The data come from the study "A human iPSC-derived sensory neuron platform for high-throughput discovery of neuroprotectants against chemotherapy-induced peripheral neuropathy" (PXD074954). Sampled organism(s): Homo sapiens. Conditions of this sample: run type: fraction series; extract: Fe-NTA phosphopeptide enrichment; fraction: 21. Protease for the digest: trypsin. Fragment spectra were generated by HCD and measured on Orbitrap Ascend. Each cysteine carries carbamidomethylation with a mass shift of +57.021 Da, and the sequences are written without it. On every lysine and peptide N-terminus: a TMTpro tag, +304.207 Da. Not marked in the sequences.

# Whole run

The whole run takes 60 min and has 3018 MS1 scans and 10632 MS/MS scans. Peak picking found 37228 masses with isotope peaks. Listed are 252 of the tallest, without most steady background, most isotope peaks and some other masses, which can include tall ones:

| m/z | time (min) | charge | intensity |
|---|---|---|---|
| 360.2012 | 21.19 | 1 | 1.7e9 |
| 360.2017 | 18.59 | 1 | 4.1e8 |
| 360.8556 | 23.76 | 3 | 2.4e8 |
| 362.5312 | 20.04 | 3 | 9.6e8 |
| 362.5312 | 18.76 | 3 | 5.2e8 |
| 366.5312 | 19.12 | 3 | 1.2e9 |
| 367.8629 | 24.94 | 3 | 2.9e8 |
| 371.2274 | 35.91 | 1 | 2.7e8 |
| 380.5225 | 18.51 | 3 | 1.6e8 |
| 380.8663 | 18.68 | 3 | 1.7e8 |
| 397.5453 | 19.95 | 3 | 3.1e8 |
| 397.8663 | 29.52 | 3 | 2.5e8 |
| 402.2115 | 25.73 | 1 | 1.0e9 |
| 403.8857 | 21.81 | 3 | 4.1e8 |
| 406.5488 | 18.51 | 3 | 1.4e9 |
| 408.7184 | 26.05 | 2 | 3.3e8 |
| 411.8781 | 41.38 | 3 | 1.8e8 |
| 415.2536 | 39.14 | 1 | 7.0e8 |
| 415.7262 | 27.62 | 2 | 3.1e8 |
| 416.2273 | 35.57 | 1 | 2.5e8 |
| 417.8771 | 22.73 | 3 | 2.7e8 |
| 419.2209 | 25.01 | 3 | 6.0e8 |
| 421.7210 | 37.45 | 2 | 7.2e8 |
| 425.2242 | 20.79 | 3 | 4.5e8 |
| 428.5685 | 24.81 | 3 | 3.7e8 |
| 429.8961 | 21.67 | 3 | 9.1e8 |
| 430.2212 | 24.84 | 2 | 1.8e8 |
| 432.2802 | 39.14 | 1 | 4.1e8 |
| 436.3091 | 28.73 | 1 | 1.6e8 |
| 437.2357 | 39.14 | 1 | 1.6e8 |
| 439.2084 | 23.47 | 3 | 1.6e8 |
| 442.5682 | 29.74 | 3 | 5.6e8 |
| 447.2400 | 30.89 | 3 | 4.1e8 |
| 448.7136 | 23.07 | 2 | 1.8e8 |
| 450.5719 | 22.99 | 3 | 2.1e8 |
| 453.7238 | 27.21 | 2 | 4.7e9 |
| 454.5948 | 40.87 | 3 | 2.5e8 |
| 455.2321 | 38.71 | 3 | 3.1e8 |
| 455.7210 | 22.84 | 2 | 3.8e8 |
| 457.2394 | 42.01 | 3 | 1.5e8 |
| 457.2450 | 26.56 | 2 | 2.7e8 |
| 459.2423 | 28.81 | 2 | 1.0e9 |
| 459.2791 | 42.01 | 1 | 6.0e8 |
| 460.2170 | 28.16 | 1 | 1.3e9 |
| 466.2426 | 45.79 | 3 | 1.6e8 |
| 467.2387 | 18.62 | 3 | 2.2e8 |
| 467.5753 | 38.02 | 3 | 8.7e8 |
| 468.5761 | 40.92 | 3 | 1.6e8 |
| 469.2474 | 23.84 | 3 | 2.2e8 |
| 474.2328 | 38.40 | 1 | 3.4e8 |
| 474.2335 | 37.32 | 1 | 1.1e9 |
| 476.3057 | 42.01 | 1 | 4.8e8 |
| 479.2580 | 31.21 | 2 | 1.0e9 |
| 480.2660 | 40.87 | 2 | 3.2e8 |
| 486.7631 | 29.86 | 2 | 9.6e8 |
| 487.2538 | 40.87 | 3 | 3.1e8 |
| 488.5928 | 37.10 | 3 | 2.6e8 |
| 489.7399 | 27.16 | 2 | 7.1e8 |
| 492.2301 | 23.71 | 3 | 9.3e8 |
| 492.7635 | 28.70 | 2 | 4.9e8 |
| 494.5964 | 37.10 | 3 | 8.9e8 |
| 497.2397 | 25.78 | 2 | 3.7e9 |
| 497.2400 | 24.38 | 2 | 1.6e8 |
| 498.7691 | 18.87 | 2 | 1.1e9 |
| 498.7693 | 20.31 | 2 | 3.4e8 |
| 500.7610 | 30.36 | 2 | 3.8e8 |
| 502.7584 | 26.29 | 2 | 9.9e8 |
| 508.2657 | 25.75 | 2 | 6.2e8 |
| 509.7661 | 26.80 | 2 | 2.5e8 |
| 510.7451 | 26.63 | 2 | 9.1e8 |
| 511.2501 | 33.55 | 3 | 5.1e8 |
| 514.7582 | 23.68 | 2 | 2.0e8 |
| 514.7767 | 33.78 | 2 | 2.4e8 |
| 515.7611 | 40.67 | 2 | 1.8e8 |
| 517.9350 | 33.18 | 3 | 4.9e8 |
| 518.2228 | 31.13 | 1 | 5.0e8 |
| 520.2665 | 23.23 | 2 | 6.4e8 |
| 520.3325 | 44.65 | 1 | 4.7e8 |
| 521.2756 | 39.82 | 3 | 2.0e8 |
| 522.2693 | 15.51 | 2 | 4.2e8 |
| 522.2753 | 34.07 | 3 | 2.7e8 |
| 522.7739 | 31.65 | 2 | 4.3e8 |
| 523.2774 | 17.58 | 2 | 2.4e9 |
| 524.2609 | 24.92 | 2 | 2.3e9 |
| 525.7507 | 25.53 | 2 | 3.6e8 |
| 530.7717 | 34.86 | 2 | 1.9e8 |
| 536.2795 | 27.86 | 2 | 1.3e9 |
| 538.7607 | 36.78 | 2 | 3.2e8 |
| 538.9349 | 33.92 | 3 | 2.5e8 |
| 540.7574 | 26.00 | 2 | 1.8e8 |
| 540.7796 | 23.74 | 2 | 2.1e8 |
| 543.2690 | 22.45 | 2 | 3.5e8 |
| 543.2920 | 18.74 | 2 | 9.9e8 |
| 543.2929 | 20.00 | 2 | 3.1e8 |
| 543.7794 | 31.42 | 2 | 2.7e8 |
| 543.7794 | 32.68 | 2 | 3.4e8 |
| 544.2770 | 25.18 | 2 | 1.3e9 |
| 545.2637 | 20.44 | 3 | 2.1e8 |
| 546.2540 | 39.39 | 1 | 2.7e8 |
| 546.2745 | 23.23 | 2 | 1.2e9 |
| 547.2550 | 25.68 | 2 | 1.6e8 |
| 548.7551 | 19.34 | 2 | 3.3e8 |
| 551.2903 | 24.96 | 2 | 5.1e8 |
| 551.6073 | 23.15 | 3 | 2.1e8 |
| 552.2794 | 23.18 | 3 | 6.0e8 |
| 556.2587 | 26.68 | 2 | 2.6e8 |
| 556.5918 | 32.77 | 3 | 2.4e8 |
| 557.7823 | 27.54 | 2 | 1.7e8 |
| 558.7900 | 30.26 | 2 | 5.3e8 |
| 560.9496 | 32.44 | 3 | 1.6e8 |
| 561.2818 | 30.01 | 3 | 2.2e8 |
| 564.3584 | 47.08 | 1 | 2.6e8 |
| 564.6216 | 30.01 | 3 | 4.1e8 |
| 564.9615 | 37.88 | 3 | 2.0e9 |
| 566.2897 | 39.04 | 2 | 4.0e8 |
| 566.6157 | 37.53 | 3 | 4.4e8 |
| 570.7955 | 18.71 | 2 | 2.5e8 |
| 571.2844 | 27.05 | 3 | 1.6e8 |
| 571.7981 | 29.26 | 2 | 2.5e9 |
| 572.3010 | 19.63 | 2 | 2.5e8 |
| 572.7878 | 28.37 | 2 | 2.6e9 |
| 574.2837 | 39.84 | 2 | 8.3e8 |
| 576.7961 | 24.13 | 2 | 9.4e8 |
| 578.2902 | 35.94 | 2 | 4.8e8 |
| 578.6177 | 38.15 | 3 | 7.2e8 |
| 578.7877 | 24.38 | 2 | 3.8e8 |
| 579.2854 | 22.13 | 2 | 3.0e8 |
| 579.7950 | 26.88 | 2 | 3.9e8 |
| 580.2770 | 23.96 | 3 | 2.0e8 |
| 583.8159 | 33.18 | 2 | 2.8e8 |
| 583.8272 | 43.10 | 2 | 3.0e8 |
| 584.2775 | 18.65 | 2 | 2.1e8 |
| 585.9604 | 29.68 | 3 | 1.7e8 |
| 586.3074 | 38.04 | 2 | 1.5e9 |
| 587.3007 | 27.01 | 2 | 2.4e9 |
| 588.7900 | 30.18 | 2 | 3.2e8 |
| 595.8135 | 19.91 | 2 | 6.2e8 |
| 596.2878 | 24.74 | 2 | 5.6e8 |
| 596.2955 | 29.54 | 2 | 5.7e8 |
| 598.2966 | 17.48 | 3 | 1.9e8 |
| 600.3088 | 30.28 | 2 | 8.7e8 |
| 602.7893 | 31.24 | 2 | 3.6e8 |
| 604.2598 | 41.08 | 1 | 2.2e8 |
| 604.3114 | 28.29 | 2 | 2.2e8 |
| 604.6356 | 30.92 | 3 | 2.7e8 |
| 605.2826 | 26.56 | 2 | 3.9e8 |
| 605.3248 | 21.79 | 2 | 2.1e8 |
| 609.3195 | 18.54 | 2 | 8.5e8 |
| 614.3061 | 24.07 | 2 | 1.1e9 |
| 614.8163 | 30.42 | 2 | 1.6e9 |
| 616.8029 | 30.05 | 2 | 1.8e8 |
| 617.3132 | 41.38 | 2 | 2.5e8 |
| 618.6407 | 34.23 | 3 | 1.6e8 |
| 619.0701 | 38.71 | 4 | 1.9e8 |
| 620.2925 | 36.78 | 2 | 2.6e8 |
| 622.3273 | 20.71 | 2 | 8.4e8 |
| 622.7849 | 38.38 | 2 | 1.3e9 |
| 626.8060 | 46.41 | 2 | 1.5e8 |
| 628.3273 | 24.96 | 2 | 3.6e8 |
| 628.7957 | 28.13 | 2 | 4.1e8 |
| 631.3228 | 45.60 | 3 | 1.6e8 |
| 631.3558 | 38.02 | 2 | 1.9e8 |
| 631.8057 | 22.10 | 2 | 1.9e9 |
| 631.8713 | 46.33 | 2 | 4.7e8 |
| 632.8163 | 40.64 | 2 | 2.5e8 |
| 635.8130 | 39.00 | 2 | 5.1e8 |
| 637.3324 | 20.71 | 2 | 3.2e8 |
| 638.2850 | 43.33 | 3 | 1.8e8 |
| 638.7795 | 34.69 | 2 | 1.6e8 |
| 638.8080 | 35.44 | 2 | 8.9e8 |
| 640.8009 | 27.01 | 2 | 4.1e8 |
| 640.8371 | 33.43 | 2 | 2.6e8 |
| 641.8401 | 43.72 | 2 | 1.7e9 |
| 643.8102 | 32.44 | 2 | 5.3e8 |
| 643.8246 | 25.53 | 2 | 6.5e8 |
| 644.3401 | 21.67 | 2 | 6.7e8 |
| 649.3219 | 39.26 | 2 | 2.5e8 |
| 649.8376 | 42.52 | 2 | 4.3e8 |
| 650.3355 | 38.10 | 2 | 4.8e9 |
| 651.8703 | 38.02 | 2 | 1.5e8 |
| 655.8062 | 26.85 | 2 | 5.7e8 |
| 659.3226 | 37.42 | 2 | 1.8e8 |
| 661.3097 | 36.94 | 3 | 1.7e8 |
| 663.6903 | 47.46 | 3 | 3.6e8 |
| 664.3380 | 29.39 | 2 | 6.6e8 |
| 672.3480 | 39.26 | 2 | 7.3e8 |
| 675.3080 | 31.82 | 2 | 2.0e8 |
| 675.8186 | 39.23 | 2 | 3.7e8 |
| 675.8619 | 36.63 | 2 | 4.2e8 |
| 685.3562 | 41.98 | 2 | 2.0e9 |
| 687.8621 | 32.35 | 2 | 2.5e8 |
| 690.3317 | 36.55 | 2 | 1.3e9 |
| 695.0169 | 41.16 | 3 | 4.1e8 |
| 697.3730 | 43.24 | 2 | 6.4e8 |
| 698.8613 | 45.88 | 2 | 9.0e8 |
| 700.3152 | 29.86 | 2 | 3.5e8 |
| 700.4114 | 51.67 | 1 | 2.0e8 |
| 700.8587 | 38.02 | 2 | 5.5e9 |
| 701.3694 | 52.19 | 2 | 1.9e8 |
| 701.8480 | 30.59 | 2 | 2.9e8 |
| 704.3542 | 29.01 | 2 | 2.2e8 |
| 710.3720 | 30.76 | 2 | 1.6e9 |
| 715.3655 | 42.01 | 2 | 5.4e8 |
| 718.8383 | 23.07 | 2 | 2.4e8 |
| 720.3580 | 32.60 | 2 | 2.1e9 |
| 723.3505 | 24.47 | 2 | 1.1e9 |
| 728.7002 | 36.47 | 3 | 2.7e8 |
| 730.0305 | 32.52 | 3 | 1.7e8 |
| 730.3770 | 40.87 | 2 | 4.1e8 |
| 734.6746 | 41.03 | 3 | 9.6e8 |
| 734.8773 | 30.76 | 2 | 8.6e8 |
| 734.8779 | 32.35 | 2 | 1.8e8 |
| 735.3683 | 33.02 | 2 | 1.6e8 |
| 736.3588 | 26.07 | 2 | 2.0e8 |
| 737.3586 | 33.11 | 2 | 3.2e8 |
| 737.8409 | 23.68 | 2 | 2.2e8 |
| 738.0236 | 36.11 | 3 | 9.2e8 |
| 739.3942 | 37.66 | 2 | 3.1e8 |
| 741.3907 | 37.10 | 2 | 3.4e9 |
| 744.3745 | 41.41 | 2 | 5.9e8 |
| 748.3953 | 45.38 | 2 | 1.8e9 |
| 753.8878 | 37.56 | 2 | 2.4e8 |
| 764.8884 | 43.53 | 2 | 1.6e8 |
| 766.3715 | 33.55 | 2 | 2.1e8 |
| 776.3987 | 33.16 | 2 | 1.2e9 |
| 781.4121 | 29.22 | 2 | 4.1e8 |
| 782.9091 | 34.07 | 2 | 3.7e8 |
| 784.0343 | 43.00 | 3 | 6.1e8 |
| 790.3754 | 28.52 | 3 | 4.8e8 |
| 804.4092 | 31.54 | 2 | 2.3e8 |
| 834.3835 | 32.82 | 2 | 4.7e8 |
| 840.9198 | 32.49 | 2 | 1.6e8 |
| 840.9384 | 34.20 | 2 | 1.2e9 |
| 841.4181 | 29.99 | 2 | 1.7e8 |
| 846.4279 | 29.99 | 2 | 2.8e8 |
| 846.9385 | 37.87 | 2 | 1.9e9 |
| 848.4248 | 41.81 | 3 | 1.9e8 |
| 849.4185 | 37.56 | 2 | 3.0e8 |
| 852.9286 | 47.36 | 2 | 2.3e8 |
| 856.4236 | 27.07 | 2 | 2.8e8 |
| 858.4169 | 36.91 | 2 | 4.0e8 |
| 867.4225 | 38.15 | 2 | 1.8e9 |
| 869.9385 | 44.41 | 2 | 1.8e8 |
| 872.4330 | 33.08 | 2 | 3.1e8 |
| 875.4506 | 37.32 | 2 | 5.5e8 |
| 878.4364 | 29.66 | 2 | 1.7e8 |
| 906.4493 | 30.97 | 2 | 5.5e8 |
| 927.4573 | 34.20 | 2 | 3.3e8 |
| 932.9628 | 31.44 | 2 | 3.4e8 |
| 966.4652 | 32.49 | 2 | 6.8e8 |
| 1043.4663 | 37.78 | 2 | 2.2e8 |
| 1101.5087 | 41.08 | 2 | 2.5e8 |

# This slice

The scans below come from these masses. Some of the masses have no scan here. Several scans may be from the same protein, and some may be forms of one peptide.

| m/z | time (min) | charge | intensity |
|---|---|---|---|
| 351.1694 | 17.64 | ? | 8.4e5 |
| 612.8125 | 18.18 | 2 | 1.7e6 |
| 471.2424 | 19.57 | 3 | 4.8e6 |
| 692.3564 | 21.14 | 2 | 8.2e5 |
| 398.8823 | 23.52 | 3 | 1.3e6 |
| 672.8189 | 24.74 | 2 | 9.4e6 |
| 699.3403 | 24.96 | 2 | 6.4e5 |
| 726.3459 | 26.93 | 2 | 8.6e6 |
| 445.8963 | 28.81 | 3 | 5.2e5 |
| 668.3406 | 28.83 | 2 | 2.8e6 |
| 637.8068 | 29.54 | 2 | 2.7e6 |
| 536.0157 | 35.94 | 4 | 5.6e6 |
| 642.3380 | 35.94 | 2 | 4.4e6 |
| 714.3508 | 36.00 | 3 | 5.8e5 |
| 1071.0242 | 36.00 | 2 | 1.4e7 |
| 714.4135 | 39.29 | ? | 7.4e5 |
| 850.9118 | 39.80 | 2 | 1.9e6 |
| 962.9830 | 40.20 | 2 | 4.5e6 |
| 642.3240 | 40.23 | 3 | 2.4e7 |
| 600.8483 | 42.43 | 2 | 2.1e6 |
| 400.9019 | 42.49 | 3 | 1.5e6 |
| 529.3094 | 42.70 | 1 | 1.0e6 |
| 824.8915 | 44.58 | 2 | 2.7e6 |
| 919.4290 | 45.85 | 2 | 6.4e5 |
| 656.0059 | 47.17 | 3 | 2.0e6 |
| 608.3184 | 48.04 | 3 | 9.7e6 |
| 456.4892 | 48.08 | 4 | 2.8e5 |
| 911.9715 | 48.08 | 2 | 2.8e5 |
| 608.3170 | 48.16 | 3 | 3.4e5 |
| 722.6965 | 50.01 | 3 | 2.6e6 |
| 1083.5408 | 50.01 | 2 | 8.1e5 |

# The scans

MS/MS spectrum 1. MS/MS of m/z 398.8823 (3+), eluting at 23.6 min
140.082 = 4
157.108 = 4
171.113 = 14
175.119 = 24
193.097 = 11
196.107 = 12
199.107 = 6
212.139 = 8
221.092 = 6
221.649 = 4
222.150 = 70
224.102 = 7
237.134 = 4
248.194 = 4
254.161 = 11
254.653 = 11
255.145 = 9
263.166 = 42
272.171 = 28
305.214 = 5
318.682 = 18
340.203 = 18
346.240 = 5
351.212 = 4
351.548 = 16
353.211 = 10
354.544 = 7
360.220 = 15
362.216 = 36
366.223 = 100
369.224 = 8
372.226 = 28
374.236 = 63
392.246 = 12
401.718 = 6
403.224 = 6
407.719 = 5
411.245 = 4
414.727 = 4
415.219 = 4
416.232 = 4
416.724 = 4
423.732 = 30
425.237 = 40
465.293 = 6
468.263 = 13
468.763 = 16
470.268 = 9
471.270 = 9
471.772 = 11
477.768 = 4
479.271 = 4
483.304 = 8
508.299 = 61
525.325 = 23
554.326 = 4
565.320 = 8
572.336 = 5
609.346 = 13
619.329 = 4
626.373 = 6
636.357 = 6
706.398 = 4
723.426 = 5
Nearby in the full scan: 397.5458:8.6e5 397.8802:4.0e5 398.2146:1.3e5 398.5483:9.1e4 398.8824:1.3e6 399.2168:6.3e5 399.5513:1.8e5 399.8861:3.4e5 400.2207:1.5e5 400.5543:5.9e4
Best match: S(ph)PTPRPR
Assignment confidence: confident
Peak identities:
m/z 175.119: y1
m/z 272.171: y2
m/z 525.325: y4
m/z 263.166: y4++
m/z 626.373: y5
m/z 723.426: y6
m/z 362.216: y6++
m/z 157.108: y1-H2O
m/z 254.161: y2-H2O
m/z 255.145: y2-NH3
m/z 411.245: y3-NH3
m/z 508.299: y4-NH3
m/z 254.653: y4-NH3++
m/z 609.346: y5-NH3
m/z 706.398: y6-NH3
m/z 353.211: y6-H2O++
m/z 572.336: b3-H3PO4
m/z 366.223: parent-H3PO4+++
m/z 171.113: internal PT-CO
m/z 199.107: internal PT
m/z 351.212: internal PRP
m/z 305.214: cleaved tag

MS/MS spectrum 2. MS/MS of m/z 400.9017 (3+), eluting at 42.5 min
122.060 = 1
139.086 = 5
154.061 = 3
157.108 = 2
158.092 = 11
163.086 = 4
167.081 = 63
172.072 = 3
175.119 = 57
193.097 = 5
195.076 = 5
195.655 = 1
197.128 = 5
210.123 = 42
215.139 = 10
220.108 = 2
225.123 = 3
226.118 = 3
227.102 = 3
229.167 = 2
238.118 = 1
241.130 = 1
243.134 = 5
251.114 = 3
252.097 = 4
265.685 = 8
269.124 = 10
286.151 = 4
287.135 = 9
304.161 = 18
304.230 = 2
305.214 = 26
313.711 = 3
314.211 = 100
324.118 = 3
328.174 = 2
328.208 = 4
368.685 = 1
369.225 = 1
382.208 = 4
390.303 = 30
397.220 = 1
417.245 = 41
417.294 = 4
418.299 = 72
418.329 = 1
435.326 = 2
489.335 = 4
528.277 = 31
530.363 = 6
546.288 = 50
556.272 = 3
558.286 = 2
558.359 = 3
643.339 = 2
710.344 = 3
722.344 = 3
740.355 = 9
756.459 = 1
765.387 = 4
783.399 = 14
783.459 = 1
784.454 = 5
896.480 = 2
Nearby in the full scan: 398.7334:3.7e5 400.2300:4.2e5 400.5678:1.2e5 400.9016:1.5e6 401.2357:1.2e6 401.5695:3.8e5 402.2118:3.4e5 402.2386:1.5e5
Best match: LAS(-h2o)PELER
Assignment confidence: fairly confident
Peak identities:
m/z 175.119: y1
m/z 304.161: y2
m/z 417.245: y3
m/z 546.288: y4
m/z 643.339: y5
m/z 783.399: y7
m/z 418.299: b1
m/z 489.335: b2
m/z 558.359: b3
m/z 784.454: b5
m/z 157.108: y1-H2O
m/z 158.092: y1-NH3
m/z 286.151: y2-H2O
m/z 287.135: y2-NH3
m/z 528.277: y4-H2O
m/z 765.387: y7-H2O
m/z 390.303: a1
m/z 530.363: a3
m/z 756.459: a5
m/z 139.086: internal S(-h2o)P-CO
m/z 167.081: internal S(-h2o)P
m/z 215.139: internal EL-CO
m/z 220.108: internal AS(-h2o)P-H2O
m/z 225.123: internal EL-H2O
m/z 227.102: internal PE
m/z 238.118: internal AS(-h2o)P
m/z 243.134: internal EL
m/z 305.214: cleaved tag

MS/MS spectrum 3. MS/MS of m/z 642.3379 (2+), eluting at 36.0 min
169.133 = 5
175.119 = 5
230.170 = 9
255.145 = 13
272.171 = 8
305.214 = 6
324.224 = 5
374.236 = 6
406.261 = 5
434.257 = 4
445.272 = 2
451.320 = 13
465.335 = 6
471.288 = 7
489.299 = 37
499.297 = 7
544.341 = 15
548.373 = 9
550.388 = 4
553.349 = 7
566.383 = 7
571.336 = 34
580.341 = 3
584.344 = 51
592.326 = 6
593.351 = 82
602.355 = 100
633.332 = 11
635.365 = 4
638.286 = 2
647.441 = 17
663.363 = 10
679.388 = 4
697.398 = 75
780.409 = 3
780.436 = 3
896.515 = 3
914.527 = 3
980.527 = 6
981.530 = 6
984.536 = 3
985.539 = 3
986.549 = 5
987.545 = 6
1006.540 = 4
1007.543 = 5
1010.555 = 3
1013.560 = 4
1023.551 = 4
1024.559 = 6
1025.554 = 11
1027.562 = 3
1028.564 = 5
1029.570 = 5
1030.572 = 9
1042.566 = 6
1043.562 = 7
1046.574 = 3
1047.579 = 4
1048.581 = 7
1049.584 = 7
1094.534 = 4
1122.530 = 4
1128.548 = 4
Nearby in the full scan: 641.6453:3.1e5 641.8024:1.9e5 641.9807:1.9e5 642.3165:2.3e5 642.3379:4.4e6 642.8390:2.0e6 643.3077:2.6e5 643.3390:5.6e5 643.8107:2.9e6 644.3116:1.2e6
Best match: TT(ph)PTGGLPR
Assignment confidence: confident
Peak identities:
m/z 175.119: y1
m/z 272.171: y2
m/z 499.297: y5
m/z 697.398: y7
m/z 406.261: b1
m/z 255.145: y2-NH3
m/z 679.388: y7-H2O
m/z 780.436: y8-H3PO4
m/z 489.299: b2-H3PO4
m/z 914.527: b7-H3PO4
m/z 593.351: parent-H3PO4++
m/z 633.332: parent-H2O++
m/z 305.214: cleaved tag

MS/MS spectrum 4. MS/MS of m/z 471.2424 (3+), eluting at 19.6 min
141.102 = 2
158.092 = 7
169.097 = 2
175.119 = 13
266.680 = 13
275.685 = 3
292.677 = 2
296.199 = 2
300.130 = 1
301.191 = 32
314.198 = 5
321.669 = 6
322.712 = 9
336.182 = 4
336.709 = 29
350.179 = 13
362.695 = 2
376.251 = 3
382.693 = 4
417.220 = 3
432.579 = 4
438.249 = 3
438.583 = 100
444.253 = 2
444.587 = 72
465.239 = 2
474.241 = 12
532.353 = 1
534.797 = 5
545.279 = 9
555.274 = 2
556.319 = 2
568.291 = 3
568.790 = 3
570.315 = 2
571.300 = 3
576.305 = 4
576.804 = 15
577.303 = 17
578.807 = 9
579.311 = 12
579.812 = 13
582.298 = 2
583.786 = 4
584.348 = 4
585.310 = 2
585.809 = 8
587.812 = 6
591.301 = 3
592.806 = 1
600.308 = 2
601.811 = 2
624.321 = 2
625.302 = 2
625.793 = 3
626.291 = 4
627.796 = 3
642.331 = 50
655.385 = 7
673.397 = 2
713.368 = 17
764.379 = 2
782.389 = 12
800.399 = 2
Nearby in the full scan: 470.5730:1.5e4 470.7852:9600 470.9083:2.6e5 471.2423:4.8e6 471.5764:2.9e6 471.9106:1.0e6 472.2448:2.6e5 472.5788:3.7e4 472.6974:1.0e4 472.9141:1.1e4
Best match: ARS(ph)APAGGGGAR
Assignment confidence: confident
Peak identities:
m/z 175.119: y1
m/z 417.220: y5
m/z 474.241: y6
m/z 545.279: y7
m/z 642.331: y8
m/z 321.669: y8++
m/z 713.368: y9
m/z 376.251: b1
m/z 532.353: b2
m/z 266.680: b2++
m/z 350.179: b3++
m/z 555.274: b9++
m/z 583.786: b10++
m/z 158.092: y1-NH3
m/z 625.302: y8-NH3
m/z 782.389: y10-H3PO4
m/z 301.191: b3-H3PO4++
m/z 336.709: b4-H3PO4++
m/z 534.797: b10-H3PO4++
m/z 570.315: b11-H3PO4++
m/z 438.583: parent-H3PO4+++
m/z 465.239: parent-H2O+++
m/z 141.102: internal AP-CO
m/z 169.097: internal AP

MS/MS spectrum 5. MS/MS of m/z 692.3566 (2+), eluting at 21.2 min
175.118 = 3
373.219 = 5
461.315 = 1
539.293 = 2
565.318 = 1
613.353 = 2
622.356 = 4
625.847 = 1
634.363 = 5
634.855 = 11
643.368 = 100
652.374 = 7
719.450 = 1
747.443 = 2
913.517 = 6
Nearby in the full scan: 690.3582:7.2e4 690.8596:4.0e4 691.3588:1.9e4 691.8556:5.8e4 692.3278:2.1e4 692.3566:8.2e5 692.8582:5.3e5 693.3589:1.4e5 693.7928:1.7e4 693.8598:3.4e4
Best match: RQSAPS(ph)PTR
Assignment confidence: confident
Peak identities:
m/z 175.118: y1
m/z 373.219: y3
m/z 461.315: b1
m/z 747.443: b4
m/z 539.293: y5-H3PO4
m/z 913.517: b6-H3PO4
m/z 719.450: a4
m/z 643.368: parent-H3PO4++

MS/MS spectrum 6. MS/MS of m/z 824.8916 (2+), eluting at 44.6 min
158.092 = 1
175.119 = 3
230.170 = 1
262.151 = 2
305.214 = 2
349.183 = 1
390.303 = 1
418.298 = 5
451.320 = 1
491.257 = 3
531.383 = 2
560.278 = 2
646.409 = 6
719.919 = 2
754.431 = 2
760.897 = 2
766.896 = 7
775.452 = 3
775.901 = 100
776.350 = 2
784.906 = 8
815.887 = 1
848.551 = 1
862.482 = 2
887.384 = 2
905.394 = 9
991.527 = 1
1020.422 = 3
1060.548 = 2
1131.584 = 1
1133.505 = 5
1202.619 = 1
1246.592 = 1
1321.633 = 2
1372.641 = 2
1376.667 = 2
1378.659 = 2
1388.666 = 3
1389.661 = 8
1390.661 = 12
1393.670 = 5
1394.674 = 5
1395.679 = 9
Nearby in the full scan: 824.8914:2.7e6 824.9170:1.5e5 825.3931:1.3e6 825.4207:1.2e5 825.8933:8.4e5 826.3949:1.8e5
Best match: LLDESES(ph)AASSR
Assignment confidence: confident
Peak identities:
m/z 175.119: y1
m/z 262.151: y2
m/z 349.183: y3
m/z 491.257: y5
m/z 418.298: b1
m/z 531.383: b2
m/z 646.409: b3
m/z 775.452: b4
m/z 862.482: b5
m/z 991.527: b6
m/z 158.092: y1-NH3
m/z 560.278: y6-H3PO4
m/z 776.350: y8-H3PO4
m/z 905.394: y9-H3PO4
m/z 1020.422: y10-H3PO4
m/z 1133.505: y11-H3PO4
m/z 1060.548: b7-H3PO4
m/z 1131.584: b8-H3PO4
m/z 1202.619: b9-H3PO4
m/z 390.303: a1
m/z 775.901: parent-H3PO4++
m/z 815.887: parent-H2O++
m/z 305.214: cleaved tag

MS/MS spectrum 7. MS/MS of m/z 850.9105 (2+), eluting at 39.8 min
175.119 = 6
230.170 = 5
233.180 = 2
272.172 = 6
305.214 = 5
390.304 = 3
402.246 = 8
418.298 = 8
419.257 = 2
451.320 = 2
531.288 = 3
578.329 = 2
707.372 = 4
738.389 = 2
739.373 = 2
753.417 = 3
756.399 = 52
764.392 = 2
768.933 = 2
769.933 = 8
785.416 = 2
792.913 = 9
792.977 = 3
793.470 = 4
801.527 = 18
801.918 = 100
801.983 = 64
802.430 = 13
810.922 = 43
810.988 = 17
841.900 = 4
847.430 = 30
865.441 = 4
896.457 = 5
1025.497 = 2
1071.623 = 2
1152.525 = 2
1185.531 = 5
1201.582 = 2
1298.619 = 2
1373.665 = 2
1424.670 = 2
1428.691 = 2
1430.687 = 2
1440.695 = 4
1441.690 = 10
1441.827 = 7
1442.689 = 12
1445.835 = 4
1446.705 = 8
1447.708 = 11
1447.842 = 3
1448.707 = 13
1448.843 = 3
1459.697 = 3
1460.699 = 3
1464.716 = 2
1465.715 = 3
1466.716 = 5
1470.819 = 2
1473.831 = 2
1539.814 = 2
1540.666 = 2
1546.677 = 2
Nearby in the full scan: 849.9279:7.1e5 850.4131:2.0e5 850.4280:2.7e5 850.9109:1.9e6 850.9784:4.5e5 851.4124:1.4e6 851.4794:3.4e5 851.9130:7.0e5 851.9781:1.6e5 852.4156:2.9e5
Best match: LCEGT(ph)PQEGGLR
Assignment confidence: fairly confident
Peak identities:
m/z 175.119: y1
m/z 402.246: y4
m/z 531.288: y5
m/z 756.399: y7
m/z 418.298: b1
m/z 578.329: b2
m/z 707.372: b3
m/z 764.392: b4
m/z 738.389: y7-H2O
m/z 739.373: y7-NH3
m/z 896.457: y9-H3PO4
m/z 1025.497: y10-H3PO4
m/z 1185.531: y11-H3PO4
m/z 847.430: b5-H3PO4
m/z 1201.582: b8-H3PO4
m/z 390.304: a1
m/z 801.918: parent-H3PO4++
m/z 841.900: parent-H2O++
m/z 305.214: cleaved tag

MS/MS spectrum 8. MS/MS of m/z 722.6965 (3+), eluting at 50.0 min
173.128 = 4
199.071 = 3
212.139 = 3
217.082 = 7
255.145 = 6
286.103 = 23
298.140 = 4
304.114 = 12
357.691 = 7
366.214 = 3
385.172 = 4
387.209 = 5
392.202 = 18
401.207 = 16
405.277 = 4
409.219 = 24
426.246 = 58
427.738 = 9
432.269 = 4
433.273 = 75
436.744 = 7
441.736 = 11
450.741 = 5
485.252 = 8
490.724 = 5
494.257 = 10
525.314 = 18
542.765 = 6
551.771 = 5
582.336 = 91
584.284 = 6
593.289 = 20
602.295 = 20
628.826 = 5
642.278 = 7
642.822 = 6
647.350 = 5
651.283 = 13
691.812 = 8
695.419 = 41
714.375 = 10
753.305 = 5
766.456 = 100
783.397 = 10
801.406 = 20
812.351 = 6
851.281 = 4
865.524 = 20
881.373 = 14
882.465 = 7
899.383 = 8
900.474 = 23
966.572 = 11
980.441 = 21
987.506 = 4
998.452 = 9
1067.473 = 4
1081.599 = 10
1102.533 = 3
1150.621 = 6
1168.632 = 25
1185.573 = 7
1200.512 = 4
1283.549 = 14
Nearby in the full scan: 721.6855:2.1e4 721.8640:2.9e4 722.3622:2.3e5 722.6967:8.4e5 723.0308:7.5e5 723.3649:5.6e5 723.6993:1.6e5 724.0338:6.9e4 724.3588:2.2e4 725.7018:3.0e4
Best match: QPS(ph)DSVSDTVALGVPGPR
Assignment confidence: confident
Peak identities:
m/z 426.246: y4
m/z 525.314: y5
m/z 582.336: y6
m/z 695.419: y7
m/z 766.456: y8
m/z 865.524: y9
m/z 966.572: y10
m/z 1081.599: y11
m/z 1168.632: y12
m/z 433.273: b1
m/z 812.351: b4
m/z 899.383: b5
m/z 998.452: b6
m/z 1200.512: b8
m/z 255.145: y2-NH3
m/z 409.219: y4-NH3
m/z 1150.621: y12-H2O
m/z 714.375: b4-H3PO4
m/z 801.406: b5-H3PO4
m/z 881.373: b5-H2O
m/z 900.474: b6-H3PO4
m/z 980.441: b6-H2O
m/z 987.506: b7-H3PO4
m/z 1067.473: b7-H2O
m/z 1102.533: b8-H3PO4
m/z 1283.549: b9-H2O
m/z 405.277: a1
m/z 199.071: internal DT-H2O
m/z 217.082: internal DT
m/z 286.103: internal SDT-H2O
m/z 304.114: internal SDT

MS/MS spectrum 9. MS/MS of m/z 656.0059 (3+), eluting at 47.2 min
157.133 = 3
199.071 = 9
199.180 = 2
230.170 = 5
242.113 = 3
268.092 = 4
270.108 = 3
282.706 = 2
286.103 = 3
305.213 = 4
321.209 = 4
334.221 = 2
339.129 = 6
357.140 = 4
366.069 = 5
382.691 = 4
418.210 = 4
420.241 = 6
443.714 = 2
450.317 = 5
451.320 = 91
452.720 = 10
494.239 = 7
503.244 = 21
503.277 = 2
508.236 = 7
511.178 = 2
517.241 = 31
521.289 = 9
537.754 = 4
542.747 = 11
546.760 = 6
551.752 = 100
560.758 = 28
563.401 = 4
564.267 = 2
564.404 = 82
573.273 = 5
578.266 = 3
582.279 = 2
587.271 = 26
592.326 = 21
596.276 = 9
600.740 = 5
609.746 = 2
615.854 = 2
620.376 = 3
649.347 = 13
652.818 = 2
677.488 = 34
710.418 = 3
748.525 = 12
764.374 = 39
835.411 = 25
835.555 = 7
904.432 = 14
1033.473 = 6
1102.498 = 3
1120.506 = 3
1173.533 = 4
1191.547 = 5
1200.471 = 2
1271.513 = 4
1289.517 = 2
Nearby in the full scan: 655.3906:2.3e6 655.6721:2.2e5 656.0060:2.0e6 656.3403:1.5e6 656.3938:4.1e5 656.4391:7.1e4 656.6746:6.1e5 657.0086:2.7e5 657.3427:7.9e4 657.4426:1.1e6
Best match: DTAGDAS(ph)ESALLK
Assignment confidence: confident
Peak identities:
m/z 451.320: y1
m/z 564.404: y2
m/z 282.706: y2++
m/z 677.488: y3
m/z 748.525: y4
m/z 835.555: y5
m/z 420.241: b1
m/z 521.289: b2
m/z 592.326: b3
m/z 649.347: b4
m/z 764.374: b5
m/z 835.411: b6
m/z 1289.517: b10
m/z 503.277: b2-H2O
m/z 904.432: b7-H3PO4
m/z 1033.473: b8-H3PO4
m/z 1120.506: b9-H3PO4
m/z 1200.471: b9-H2O
m/z 1191.547: b10-H3PO4
m/z 1271.513: b10-H2O
m/z 305.213: cleaved tag

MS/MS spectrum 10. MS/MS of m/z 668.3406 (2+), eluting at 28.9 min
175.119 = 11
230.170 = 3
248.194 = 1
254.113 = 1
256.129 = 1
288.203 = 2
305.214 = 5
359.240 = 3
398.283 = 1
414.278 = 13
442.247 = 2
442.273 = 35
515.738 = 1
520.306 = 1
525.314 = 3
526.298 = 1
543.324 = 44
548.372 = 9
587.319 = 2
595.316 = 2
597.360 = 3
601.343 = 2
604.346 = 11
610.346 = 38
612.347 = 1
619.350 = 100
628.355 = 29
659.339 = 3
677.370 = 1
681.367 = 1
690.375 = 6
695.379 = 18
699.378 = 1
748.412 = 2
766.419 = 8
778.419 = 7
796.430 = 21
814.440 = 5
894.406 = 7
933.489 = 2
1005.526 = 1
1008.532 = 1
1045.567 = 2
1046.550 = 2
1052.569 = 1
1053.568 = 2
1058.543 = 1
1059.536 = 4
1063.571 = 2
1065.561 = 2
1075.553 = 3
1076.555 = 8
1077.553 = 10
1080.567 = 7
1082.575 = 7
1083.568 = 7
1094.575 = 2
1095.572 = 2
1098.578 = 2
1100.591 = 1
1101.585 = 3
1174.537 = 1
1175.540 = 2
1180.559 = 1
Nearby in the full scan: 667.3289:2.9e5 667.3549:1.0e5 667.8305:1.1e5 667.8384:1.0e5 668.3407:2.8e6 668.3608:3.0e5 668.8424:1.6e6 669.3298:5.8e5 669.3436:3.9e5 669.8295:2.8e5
Best match: HPSS(ph)PSALR
Assignment confidence: confident
Peak identities:
m/z 175.119: y1
m/z 288.203: y2
m/z 359.240: y3
m/z 543.324: y5
m/z 894.406: y8
m/z 442.273: b1
m/z 525.314: y5-H2O
m/z 526.298: y5-NH3
m/z 612.347: y6-H3PO4
m/z 699.378: y7-H3PO4
m/z 796.430: y8-H3PO4
m/z 695.379: b4-H3PO4
m/z 515.738: b7-H2O++
m/z 414.278: a1
m/z 619.350: parent-H3PO4++
m/z 659.339: parent-H2O++
m/z 256.129: internal PSA
m/z 305.214: cleaved tag

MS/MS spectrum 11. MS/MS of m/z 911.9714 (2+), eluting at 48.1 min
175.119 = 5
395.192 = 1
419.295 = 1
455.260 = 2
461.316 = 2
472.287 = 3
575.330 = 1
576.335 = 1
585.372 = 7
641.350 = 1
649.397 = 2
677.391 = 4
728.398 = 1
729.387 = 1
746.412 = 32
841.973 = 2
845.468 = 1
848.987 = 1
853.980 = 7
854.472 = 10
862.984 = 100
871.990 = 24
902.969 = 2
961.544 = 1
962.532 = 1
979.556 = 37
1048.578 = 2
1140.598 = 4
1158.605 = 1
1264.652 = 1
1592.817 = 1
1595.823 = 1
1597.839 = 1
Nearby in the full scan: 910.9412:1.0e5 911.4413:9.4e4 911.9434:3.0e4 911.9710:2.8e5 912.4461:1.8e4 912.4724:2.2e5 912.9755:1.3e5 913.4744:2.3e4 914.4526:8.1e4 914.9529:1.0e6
Best match: RSES(ph)PPAELPSLR
Assignment confidence: confident
Peak identities:
m/z 175.119: y1
m/z 472.287: y4
m/z 585.372: y5
m/z 979.556: y9
m/z 461.316: b1
m/z 677.391: b3
m/z 455.260: y4-NH3
m/z 961.544: y9-H2O
m/z 962.532: y9-NH3
m/z 1048.578: y10-H3PO4
m/z 1264.652: y12-H3PO4
m/z 746.412: b4-H3PO4
m/z 1140.598: b8-H3PO4
m/z 649.397: a3
m/z 862.984: parent-H3PO4++
m/z 902.969: parent-H2O++
m/z 395.192: internal PPAE

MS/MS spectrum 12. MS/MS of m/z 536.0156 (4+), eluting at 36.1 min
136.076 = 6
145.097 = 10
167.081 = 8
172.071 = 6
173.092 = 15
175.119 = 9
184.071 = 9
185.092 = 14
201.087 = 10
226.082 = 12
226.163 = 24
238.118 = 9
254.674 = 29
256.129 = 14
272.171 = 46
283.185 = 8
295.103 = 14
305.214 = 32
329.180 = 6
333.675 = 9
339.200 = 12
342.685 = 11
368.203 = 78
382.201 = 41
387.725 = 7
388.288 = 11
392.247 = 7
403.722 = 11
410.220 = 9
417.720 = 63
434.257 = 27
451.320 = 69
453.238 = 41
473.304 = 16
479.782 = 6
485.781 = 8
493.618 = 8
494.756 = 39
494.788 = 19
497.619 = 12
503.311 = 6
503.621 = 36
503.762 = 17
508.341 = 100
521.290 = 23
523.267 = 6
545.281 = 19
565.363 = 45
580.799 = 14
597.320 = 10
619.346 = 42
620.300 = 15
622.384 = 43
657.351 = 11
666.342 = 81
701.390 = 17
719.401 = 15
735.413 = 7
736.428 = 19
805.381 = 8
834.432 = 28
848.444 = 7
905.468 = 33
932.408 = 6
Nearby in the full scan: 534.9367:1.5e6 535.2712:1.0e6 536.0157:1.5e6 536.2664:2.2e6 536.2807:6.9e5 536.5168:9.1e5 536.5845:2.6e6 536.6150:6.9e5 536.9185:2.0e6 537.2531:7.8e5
Best match: EYS(ph)PAATTAENGGGK
Assignment confidence: confident
Peak identities:
m/z 451.320: y1
m/z 226.163: y1++
m/z 508.341: y2
m/z 254.674: y2++
m/z 565.363: y3
m/z 283.185: y3++
m/z 622.384: y4
m/z 736.428: y5
m/z 434.257: b1
m/z 597.320: b2
m/z 932.408: b5
m/z 719.401: y5-NH3
m/z 848.444: y6-NH3
m/z 666.342: b3-H3PO4
m/z 834.432: b5-H3PO4
m/z 905.468: b6-H3PO4
m/z 172.071: internal GGG
m/z 136.076: immonium Y
m/z 305.214: cleaved tag

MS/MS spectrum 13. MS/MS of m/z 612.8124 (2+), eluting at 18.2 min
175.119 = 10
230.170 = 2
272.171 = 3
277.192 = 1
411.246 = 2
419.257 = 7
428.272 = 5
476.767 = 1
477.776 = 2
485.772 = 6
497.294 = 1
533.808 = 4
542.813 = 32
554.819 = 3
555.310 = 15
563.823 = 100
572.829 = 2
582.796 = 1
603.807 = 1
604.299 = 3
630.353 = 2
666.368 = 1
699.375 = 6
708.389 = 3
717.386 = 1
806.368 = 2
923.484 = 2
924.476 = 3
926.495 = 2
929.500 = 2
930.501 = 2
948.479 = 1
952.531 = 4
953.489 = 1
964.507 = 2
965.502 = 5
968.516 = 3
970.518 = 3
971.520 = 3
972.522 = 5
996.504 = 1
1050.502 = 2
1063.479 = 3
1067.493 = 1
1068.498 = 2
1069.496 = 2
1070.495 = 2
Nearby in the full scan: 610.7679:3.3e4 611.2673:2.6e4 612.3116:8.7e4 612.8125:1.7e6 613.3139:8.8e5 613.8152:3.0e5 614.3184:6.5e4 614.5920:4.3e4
Best match: NPNS(ph)PRR
Assignment confidence: fairly confident
Peak identities:
m/z 175.119: y1
m/z 428.272: y3
m/z 806.368: y6
m/z 419.257: b1
m/z 630.353: b3
m/z 1050.502: b6
m/z 411.246: y3-NH3
m/z 497.294: y4-H3PO4
m/z 708.389: y6-H3PO4
m/z 699.375: b4-H3PO4
m/z 952.531: b6-H3PO4
m/z 476.767: b6-H3PO4++
m/z 563.823: parent-H3PO4++
m/z 603.807: parent-H2O++
m/z 604.299: parent-NH3++

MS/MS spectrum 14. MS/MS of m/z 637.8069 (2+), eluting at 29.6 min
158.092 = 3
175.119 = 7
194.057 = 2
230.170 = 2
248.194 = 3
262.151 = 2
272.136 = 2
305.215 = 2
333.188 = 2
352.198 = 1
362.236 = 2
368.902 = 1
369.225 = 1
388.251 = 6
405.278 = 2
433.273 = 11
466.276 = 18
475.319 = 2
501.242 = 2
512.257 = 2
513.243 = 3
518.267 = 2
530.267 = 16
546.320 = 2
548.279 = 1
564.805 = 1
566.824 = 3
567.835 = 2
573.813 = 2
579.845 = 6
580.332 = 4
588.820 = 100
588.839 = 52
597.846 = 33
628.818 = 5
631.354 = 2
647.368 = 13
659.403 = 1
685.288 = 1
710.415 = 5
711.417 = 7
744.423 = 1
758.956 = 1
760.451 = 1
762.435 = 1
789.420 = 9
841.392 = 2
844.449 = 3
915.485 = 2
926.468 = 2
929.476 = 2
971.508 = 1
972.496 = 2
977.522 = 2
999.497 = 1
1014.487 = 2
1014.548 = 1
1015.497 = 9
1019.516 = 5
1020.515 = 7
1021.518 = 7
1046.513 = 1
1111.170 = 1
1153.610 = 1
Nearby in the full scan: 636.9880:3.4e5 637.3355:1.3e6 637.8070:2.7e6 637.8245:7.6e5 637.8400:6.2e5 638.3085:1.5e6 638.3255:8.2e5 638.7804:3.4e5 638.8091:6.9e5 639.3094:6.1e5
Best match: GLGDQS(ph)ASR
Assignment confidence: fairly confident
Peak identities:
m/z 175.119: y1
m/z 262.151: y2
m/z 333.188: y3
m/z 362.236: b1
m/z 475.319: b2
m/z 647.368: b4
m/z 158.092: y1-NH3
m/z 530.267: y5-H3PO4
m/z 844.449: b6-H3PO4
m/z 915.485: b7-H3PO4
m/z 588.820: parent-H3PO4++
m/z 305.215: cleaved tag

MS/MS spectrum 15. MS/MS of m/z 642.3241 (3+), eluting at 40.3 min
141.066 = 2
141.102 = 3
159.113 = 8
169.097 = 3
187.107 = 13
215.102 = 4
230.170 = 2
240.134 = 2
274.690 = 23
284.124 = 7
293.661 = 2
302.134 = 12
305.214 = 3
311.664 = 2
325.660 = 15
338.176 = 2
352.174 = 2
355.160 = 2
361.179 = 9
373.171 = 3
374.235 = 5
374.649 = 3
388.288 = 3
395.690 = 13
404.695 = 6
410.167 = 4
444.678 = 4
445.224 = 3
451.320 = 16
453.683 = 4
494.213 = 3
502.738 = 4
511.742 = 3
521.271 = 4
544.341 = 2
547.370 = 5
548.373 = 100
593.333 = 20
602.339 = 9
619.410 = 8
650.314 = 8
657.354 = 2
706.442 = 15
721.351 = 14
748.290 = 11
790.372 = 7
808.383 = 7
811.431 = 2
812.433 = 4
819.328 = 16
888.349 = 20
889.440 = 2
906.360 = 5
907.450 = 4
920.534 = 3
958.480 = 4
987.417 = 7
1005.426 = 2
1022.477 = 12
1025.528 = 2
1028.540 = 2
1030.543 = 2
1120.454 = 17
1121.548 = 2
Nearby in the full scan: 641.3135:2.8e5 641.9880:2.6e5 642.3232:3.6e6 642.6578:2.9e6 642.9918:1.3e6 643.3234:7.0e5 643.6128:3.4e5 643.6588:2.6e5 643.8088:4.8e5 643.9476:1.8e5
Best match: S(ph)M(ox)EASVDVSAPK
Assignment confidence: confident
Peak identities:
m/z 451.320: y1
m/z 548.373: y2
m/z 274.690: y2++
m/z 619.410: y3
m/z 706.442: y4
m/z 920.534: y6
m/z 748.290: b3
m/z 819.328: b4
m/z 906.360: b5
m/z 1005.426: b6
m/z 1120.454: b7
m/z 521.271: b2-H3PO4
m/z 650.314: b3-H3PO4
m/z 721.351: b4-H3PO4
m/z 808.383: b5-H3PO4
m/z 888.349: b5-H2O
m/z 907.450: b6-H3PO4
m/z 987.417: b6-H2O
m/z 1022.477: b7-H3PO4
m/z 1121.548: b8-H3PO4
m/z 141.102: internal AP-CO
m/z 159.113: internal SV-CO
m/z 169.097: internal AP
m/z 187.107: internal SV
m/z 215.102: internal VD
m/z 284.124: internal SVD-H2O
m/z 302.134: internal SVD
m/z 373.171: internal ASVD
m/z 305.214: cleaved tag

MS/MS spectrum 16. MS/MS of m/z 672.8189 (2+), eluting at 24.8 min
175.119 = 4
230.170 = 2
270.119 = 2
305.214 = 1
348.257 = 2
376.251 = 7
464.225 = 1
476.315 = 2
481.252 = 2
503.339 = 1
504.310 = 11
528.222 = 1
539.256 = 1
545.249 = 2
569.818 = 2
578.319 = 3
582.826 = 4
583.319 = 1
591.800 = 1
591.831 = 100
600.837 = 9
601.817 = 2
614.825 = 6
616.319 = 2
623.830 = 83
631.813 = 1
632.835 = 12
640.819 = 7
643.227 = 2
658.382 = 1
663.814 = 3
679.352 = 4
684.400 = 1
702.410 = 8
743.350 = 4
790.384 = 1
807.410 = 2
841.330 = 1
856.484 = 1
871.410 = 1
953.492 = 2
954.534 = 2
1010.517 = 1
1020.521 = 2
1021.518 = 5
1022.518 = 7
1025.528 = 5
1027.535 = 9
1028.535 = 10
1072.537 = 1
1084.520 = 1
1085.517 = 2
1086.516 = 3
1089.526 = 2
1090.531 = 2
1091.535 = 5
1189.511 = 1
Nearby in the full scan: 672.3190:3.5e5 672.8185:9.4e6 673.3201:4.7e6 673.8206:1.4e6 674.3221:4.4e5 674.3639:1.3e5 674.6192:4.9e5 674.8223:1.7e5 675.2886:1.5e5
Best match: AQPTPGM(ox)S(ph)R
Assignment confidence: confident
Peak identities:
m/z 175.119: y1
m/z 643.227: y5
m/z 841.330: y7
m/z 376.251: b1
m/z 504.310: b2
m/z 702.410: b4
m/z 856.484: b6
m/z 545.249: y5-H3PO4
m/z 743.350: y7-H3PO4
m/z 871.410: y8-H3PO4
m/z 684.400: b4-H2O
m/z 1072.537: b8-H3PO4
m/z 348.257: a1
m/z 476.315: a2
m/z 623.830: parent-H3PO4++
m/z 640.819: parent-CH4SO++
m/z 663.814: parent-H2O++
m/z 305.214: cleaved tag

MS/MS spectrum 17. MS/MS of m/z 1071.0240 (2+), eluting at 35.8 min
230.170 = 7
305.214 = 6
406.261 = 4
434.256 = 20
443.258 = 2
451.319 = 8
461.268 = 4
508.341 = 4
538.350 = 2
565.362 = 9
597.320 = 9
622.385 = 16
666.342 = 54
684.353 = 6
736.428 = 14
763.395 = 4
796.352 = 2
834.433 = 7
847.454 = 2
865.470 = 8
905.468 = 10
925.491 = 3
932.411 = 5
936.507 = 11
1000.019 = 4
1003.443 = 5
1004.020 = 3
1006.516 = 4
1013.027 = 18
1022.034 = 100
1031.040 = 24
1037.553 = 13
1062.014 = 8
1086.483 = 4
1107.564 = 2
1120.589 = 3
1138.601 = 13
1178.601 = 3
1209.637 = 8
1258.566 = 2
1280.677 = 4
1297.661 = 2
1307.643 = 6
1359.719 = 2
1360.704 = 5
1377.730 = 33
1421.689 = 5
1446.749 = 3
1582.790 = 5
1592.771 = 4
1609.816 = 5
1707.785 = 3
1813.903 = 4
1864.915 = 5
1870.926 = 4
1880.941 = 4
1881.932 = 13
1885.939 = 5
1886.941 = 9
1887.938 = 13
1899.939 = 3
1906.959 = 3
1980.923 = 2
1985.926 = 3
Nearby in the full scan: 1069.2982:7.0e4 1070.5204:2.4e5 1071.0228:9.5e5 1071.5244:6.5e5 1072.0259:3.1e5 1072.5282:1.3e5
The same neutral mass as scan 12, at another charge and at about the same time. The peaks in common include scan 12's b1, b2, b5, y1, y2, y3, y4 and y5.
Best match: EYS(ph)PAATTAENGGGK
Assignment confidence: confident
Peak identities:
m/z 451.319: y1
m/z 508.341: y2
m/z 565.362: y3
m/z 622.385: y4
m/z 736.428: y5
m/z 865.470: y6
m/z 936.507: y7
m/z 1037.553: y8
m/z 1138.601: y9
m/z 1209.637: y10
m/z 1280.677: y11
m/z 1377.730: y12
m/z 1707.785: y14
m/z 434.256: b1
m/z 597.320: b2
m/z 932.411: b5
m/z 1003.443: b6
m/z 847.454: y6-H2O
m/z 1120.589: y9-H2O
m/z 1359.719: y12-H2O
m/z 1360.704: y12-NH3
m/z 1446.749: y13-H3PO4
m/z 1609.816: y14-H3PO4
m/z 666.342: b3-H3PO4
m/z 763.395: b4-H3PO4
m/z 834.433: b5-H3PO4
m/z 905.468: b6-H3PO4
m/z 1006.516: b7-H3PO4
m/z 1086.483: b7-H2O
m/z 1107.564: b8-H3PO4
m/z 1178.601: b9-H3PO4
m/z 1258.566: b9-H2O
m/z 1307.643: b10-H3PO4
m/z 1421.689: b11-H3PO4
m/z 406.261: a1
m/z 1022.034: parent-H3PO4++
m/z 1062.014: parent-H2O++
m/z 305.214: cleaved tag

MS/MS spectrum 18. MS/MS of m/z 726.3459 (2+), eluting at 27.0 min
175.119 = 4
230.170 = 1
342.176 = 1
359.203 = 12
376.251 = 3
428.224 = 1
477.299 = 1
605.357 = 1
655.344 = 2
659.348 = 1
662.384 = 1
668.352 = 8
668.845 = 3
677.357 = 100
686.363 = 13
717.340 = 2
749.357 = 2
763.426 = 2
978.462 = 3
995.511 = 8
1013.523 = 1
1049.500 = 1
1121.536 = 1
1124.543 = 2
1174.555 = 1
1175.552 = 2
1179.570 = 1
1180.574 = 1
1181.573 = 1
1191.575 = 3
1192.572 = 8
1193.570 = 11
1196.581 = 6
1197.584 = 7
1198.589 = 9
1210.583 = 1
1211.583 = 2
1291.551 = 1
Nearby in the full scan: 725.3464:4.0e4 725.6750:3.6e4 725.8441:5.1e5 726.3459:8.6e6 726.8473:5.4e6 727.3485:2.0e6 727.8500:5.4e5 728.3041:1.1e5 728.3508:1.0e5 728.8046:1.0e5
Best match: ATQGTYS(ph)PSR
Assignment confidence: confident
Peak identities:
m/z 175.119: y1
m/z 359.203: y3
m/z 376.251: b1
m/z 477.299: b2
m/z 605.357: b3
m/z 662.384: b4
m/z 763.426: b5
m/z 342.176: y3-NH3
m/z 428.224: y4-H3PO4
m/z 749.357: y7-H3PO4
m/z 978.462: y9-H3PO4
m/z 995.511: b7-H3PO4
m/z 677.357: parent-H3PO4++
m/z 717.340: parent-H2O++

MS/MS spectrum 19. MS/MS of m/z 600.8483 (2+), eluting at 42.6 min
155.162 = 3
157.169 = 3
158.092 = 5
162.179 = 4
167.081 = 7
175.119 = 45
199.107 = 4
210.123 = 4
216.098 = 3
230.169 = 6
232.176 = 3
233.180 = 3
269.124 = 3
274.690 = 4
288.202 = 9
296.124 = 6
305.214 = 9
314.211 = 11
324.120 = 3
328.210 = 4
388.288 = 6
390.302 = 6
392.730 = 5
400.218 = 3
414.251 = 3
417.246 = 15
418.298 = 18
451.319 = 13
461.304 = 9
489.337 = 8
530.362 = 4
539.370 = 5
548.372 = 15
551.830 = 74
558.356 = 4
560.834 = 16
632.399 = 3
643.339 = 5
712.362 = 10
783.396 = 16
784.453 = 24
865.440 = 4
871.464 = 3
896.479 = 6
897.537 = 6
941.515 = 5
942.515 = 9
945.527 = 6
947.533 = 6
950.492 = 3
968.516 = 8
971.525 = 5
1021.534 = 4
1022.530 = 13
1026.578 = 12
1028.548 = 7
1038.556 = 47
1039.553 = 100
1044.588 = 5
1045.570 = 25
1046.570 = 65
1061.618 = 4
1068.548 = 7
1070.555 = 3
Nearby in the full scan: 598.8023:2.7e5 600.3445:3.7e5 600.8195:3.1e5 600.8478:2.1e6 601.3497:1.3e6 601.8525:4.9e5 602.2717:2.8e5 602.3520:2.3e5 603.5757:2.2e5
The same neutral mass as scan 2, in a different charge state and at about the same time. The peaks in common include scan 2's b1, b2, b3, b5, y1, y3, y5 and y7.
Best match: LAS(-h2o)PELER
Assignment confidence: fairly confident
Peak identities:
m/z 175.119: y1
m/z 417.246: y3
m/z 643.339: y5
m/z 712.362: y6
m/z 783.396: y7
m/z 418.298: b1
m/z 489.337: b2
m/z 558.356: b3
m/z 784.453: b5
m/z 897.537: b6
m/z 1026.578: b7
m/z 158.092: y1-NH3
m/z 400.218: y3-NH3
m/z 390.302: a1
m/z 530.362: a3
m/z 296.124: internal S(-h2o)PE
m/z 305.214: cleaved tag

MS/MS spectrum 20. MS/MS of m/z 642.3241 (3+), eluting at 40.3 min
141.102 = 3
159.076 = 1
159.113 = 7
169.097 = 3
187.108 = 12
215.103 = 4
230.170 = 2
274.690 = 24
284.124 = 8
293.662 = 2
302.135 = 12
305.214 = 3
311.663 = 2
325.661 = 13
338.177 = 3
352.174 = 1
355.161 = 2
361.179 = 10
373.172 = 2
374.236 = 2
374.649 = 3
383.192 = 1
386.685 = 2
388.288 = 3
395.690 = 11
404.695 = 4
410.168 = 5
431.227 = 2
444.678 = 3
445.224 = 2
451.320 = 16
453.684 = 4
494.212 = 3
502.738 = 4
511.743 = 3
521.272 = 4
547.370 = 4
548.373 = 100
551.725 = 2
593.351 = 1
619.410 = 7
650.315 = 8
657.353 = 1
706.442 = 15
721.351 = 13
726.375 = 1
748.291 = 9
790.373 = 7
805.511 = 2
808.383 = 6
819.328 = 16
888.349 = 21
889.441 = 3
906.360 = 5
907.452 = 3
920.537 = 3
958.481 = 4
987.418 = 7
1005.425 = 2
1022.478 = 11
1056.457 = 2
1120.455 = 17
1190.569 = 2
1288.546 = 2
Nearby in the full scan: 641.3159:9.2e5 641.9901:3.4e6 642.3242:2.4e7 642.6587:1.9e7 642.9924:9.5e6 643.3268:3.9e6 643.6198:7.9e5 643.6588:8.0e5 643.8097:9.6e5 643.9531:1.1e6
The same precursor as scan 15 and at about the same time. Shared peaks include scan 15's b6, b7, y1, y2, y2++, y3, y4 and y6.
Best match: S(ph)M(ox)EASVDVSAPK
Assignment confidence: confident
Peak identities:
m/z 451.320: y1
m/z 548.373: y2
m/z 274.690: y2++
m/z 619.410: y3
m/z 706.442: y4
m/z 805.511: y5
m/z 920.537: y6
m/z 748.291: b3
m/z 819.328: b4
m/z 906.360: b5
m/z 1005.425: b6
m/z 1120.455: b7
m/z 521.272: b2-H3PO4
m/z 650.315: b3-H3PO4
m/z 721.351: b4-H3PO4
m/z 808.383: b5-H3PO4
m/z 888.349: b5-H2O
m/z 907.452: b6-H3PO4
m/z 987.418: b6-H2O
m/z 1022.478: b7-H3PO4
m/z 1056.457: b7-CH4SO
m/z 1288.546: b9-H2O
m/z 141.102: internal AP-CO
m/z 159.076: internal AS
m/z 159.113: internal SV-CO
m/z 169.097: internal AP
m/z 187.108: internal SV
m/z 215.103: internal VD
m/z 284.124: internal SVD-H2O
m/z 302.135: internal SVD
m/z 373.172: internal ASVD
m/z 305.214: cleaved tag

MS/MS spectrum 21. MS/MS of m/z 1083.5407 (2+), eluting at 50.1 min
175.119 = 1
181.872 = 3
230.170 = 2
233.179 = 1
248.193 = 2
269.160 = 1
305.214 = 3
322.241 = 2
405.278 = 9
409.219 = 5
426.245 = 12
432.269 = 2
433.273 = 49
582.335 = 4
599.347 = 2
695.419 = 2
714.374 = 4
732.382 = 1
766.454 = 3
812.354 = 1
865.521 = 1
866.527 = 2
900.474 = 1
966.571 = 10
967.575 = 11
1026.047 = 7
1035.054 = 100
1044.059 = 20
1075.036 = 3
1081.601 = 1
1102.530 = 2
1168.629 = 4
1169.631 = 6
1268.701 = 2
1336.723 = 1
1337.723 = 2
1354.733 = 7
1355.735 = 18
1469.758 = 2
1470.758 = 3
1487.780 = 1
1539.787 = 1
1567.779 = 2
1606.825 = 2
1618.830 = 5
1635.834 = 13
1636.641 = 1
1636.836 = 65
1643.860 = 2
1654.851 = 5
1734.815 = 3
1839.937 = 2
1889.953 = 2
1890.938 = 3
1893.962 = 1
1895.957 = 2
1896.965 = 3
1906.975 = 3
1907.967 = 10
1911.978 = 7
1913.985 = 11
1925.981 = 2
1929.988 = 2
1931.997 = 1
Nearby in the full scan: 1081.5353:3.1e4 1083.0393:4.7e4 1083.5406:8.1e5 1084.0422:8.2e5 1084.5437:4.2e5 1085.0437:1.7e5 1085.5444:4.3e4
The same neutral mass as scan 8, in a different charge state and at about the same time. Recurring here: scan 8's y4, y6, y7, y8, y9, y10, y11 and y12.
Best match: QPS(ph)DSVSDTVALGVPGPR
Assignment confidence: confident
Peak identities:
m/z 175.119: y1
m/z 426.245: y4
m/z 582.335: y6
m/z 695.419: y7
m/z 766.454: y8
m/z 865.521: y9
m/z 966.571: y10
m/z 1081.601: y11
m/z 1168.629: y12
m/z 1354.733: y14
m/z 1469.758: y15
m/z 433.273: b1
m/z 812.354: b4
m/z 409.219: y4-NH3
m/z 1336.723: y14-H2O
m/z 1635.834: y17-H3PO4
m/z 599.347: b3-H3PO4
m/z 714.374: b4-H3PO4
m/z 900.474: b6-H3PO4
m/z 1102.530: b8-H3PO4
m/z 405.278: a1
m/z 1075.036: parent-NH3++
m/z 305.214: cleaved tag
m/z 967.575: y10 isotope
m/z 1169.631: y12 isotope
m/z 1470.758: y15 isotope

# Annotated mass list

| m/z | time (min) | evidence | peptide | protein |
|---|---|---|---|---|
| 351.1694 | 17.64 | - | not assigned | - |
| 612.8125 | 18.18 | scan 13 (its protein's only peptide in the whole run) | NPNS(ph)PRR | ATXN7L3 (rests on one peptide) |
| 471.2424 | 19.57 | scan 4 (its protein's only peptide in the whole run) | ARS(ph)APAGGGGAR | PPP1R3E (rests on one peptide) |
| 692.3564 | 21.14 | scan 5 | RQSAPS(ph)PTR | RAPGEF1 (or a close relative) |
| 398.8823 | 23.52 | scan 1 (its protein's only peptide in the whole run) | S(ph)PTPRPR | PARVB (rests on one peptide) |
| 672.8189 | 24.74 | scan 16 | AQPTPGM(ox)S(ph)R | AHNAK2 |
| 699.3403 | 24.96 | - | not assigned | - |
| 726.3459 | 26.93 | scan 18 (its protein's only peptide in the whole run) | ATQGTYS(ph)PSR | CRB1 (rests on one peptide) |
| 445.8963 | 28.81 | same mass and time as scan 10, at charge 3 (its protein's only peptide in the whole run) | HPSS(ph)PSALR | SORBS3 (rests on one peptide) |
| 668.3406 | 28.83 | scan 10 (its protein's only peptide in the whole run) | HPSS(ph)PSALR | SORBS3 (rests on one peptide) |
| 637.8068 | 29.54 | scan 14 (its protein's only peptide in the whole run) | GLGDQS(ph)ASR | SORBS2 (or a close relative) (rests on one peptide) |
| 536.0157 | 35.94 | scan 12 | EYS(ph)PAATTAENGGGK | ATP1A2 |
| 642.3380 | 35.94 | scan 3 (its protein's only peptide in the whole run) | TT(ph)PTGGLPR | IKZF5 (rests on one peptide) |
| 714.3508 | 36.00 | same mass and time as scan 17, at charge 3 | EYS(ph)PAATTAENGGGK | ATP1A2 |
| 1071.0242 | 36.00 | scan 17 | EYS(ph)PAATTAENGGGK | ATP1A2 |
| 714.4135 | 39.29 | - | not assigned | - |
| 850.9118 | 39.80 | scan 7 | LCEGT(ph)PQEGGLR | AHNAK2 |
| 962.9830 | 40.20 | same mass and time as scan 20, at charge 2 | S(ph)M(ox)EASVDVSAPK | AHNAK2 |
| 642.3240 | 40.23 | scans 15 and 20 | S(ph)M(ox)EASVDVSAPK | AHNAK2 |
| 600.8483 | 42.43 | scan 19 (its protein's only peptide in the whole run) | LAS(-h2o)PELER | JUND (or a close relative) (rests on one peptide) |
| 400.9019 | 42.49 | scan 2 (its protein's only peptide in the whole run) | LAS(-h2o)PELER | JUND (or a close relative) (rests on one peptide) |
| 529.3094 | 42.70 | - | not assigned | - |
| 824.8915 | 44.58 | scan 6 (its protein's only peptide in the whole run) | LLDESES(ph)AASSR | MIER1 (rests on one peptide) |
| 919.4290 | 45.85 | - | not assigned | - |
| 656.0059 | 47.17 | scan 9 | DTAGDAS(ph)ESALLK | ATP1A2 |
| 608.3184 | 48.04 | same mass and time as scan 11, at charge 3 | RSES(ph)PPAELPSLR | TRIP12 |
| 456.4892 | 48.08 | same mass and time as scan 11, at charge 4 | RSES(ph)PPAELPSLR | TRIP12 |
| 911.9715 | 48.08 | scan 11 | RSES(ph)PPAELPSLR | TRIP12 |
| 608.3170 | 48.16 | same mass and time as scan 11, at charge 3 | RSES(ph)PPAELPSLR | TRIP12 |
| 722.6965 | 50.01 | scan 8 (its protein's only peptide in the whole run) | QPS(ph)DSVSDTVALGVPGPR | PACS2 (rests on one peptide) |
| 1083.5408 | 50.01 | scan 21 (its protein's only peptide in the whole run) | QPS(ph)DSVSDTVALGVPGPR | PACS2 (rests on one peptide) |

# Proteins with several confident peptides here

- Scans 7, 15, 16 and 20: 3 peptides of Protein AHNAK2 (AHNAK2, Q8IVF2). These scans cover residues 404-415, 440-448 and 693-704 of its 5795 residues.
- Scans 9, 12 and 17: 2 peptides of Sodium/potassium-transporting ATPase subunit alpha-2 (ATP1A2, P50993). These scans cover residues 8-22 and 444-456 of its 1020 residues.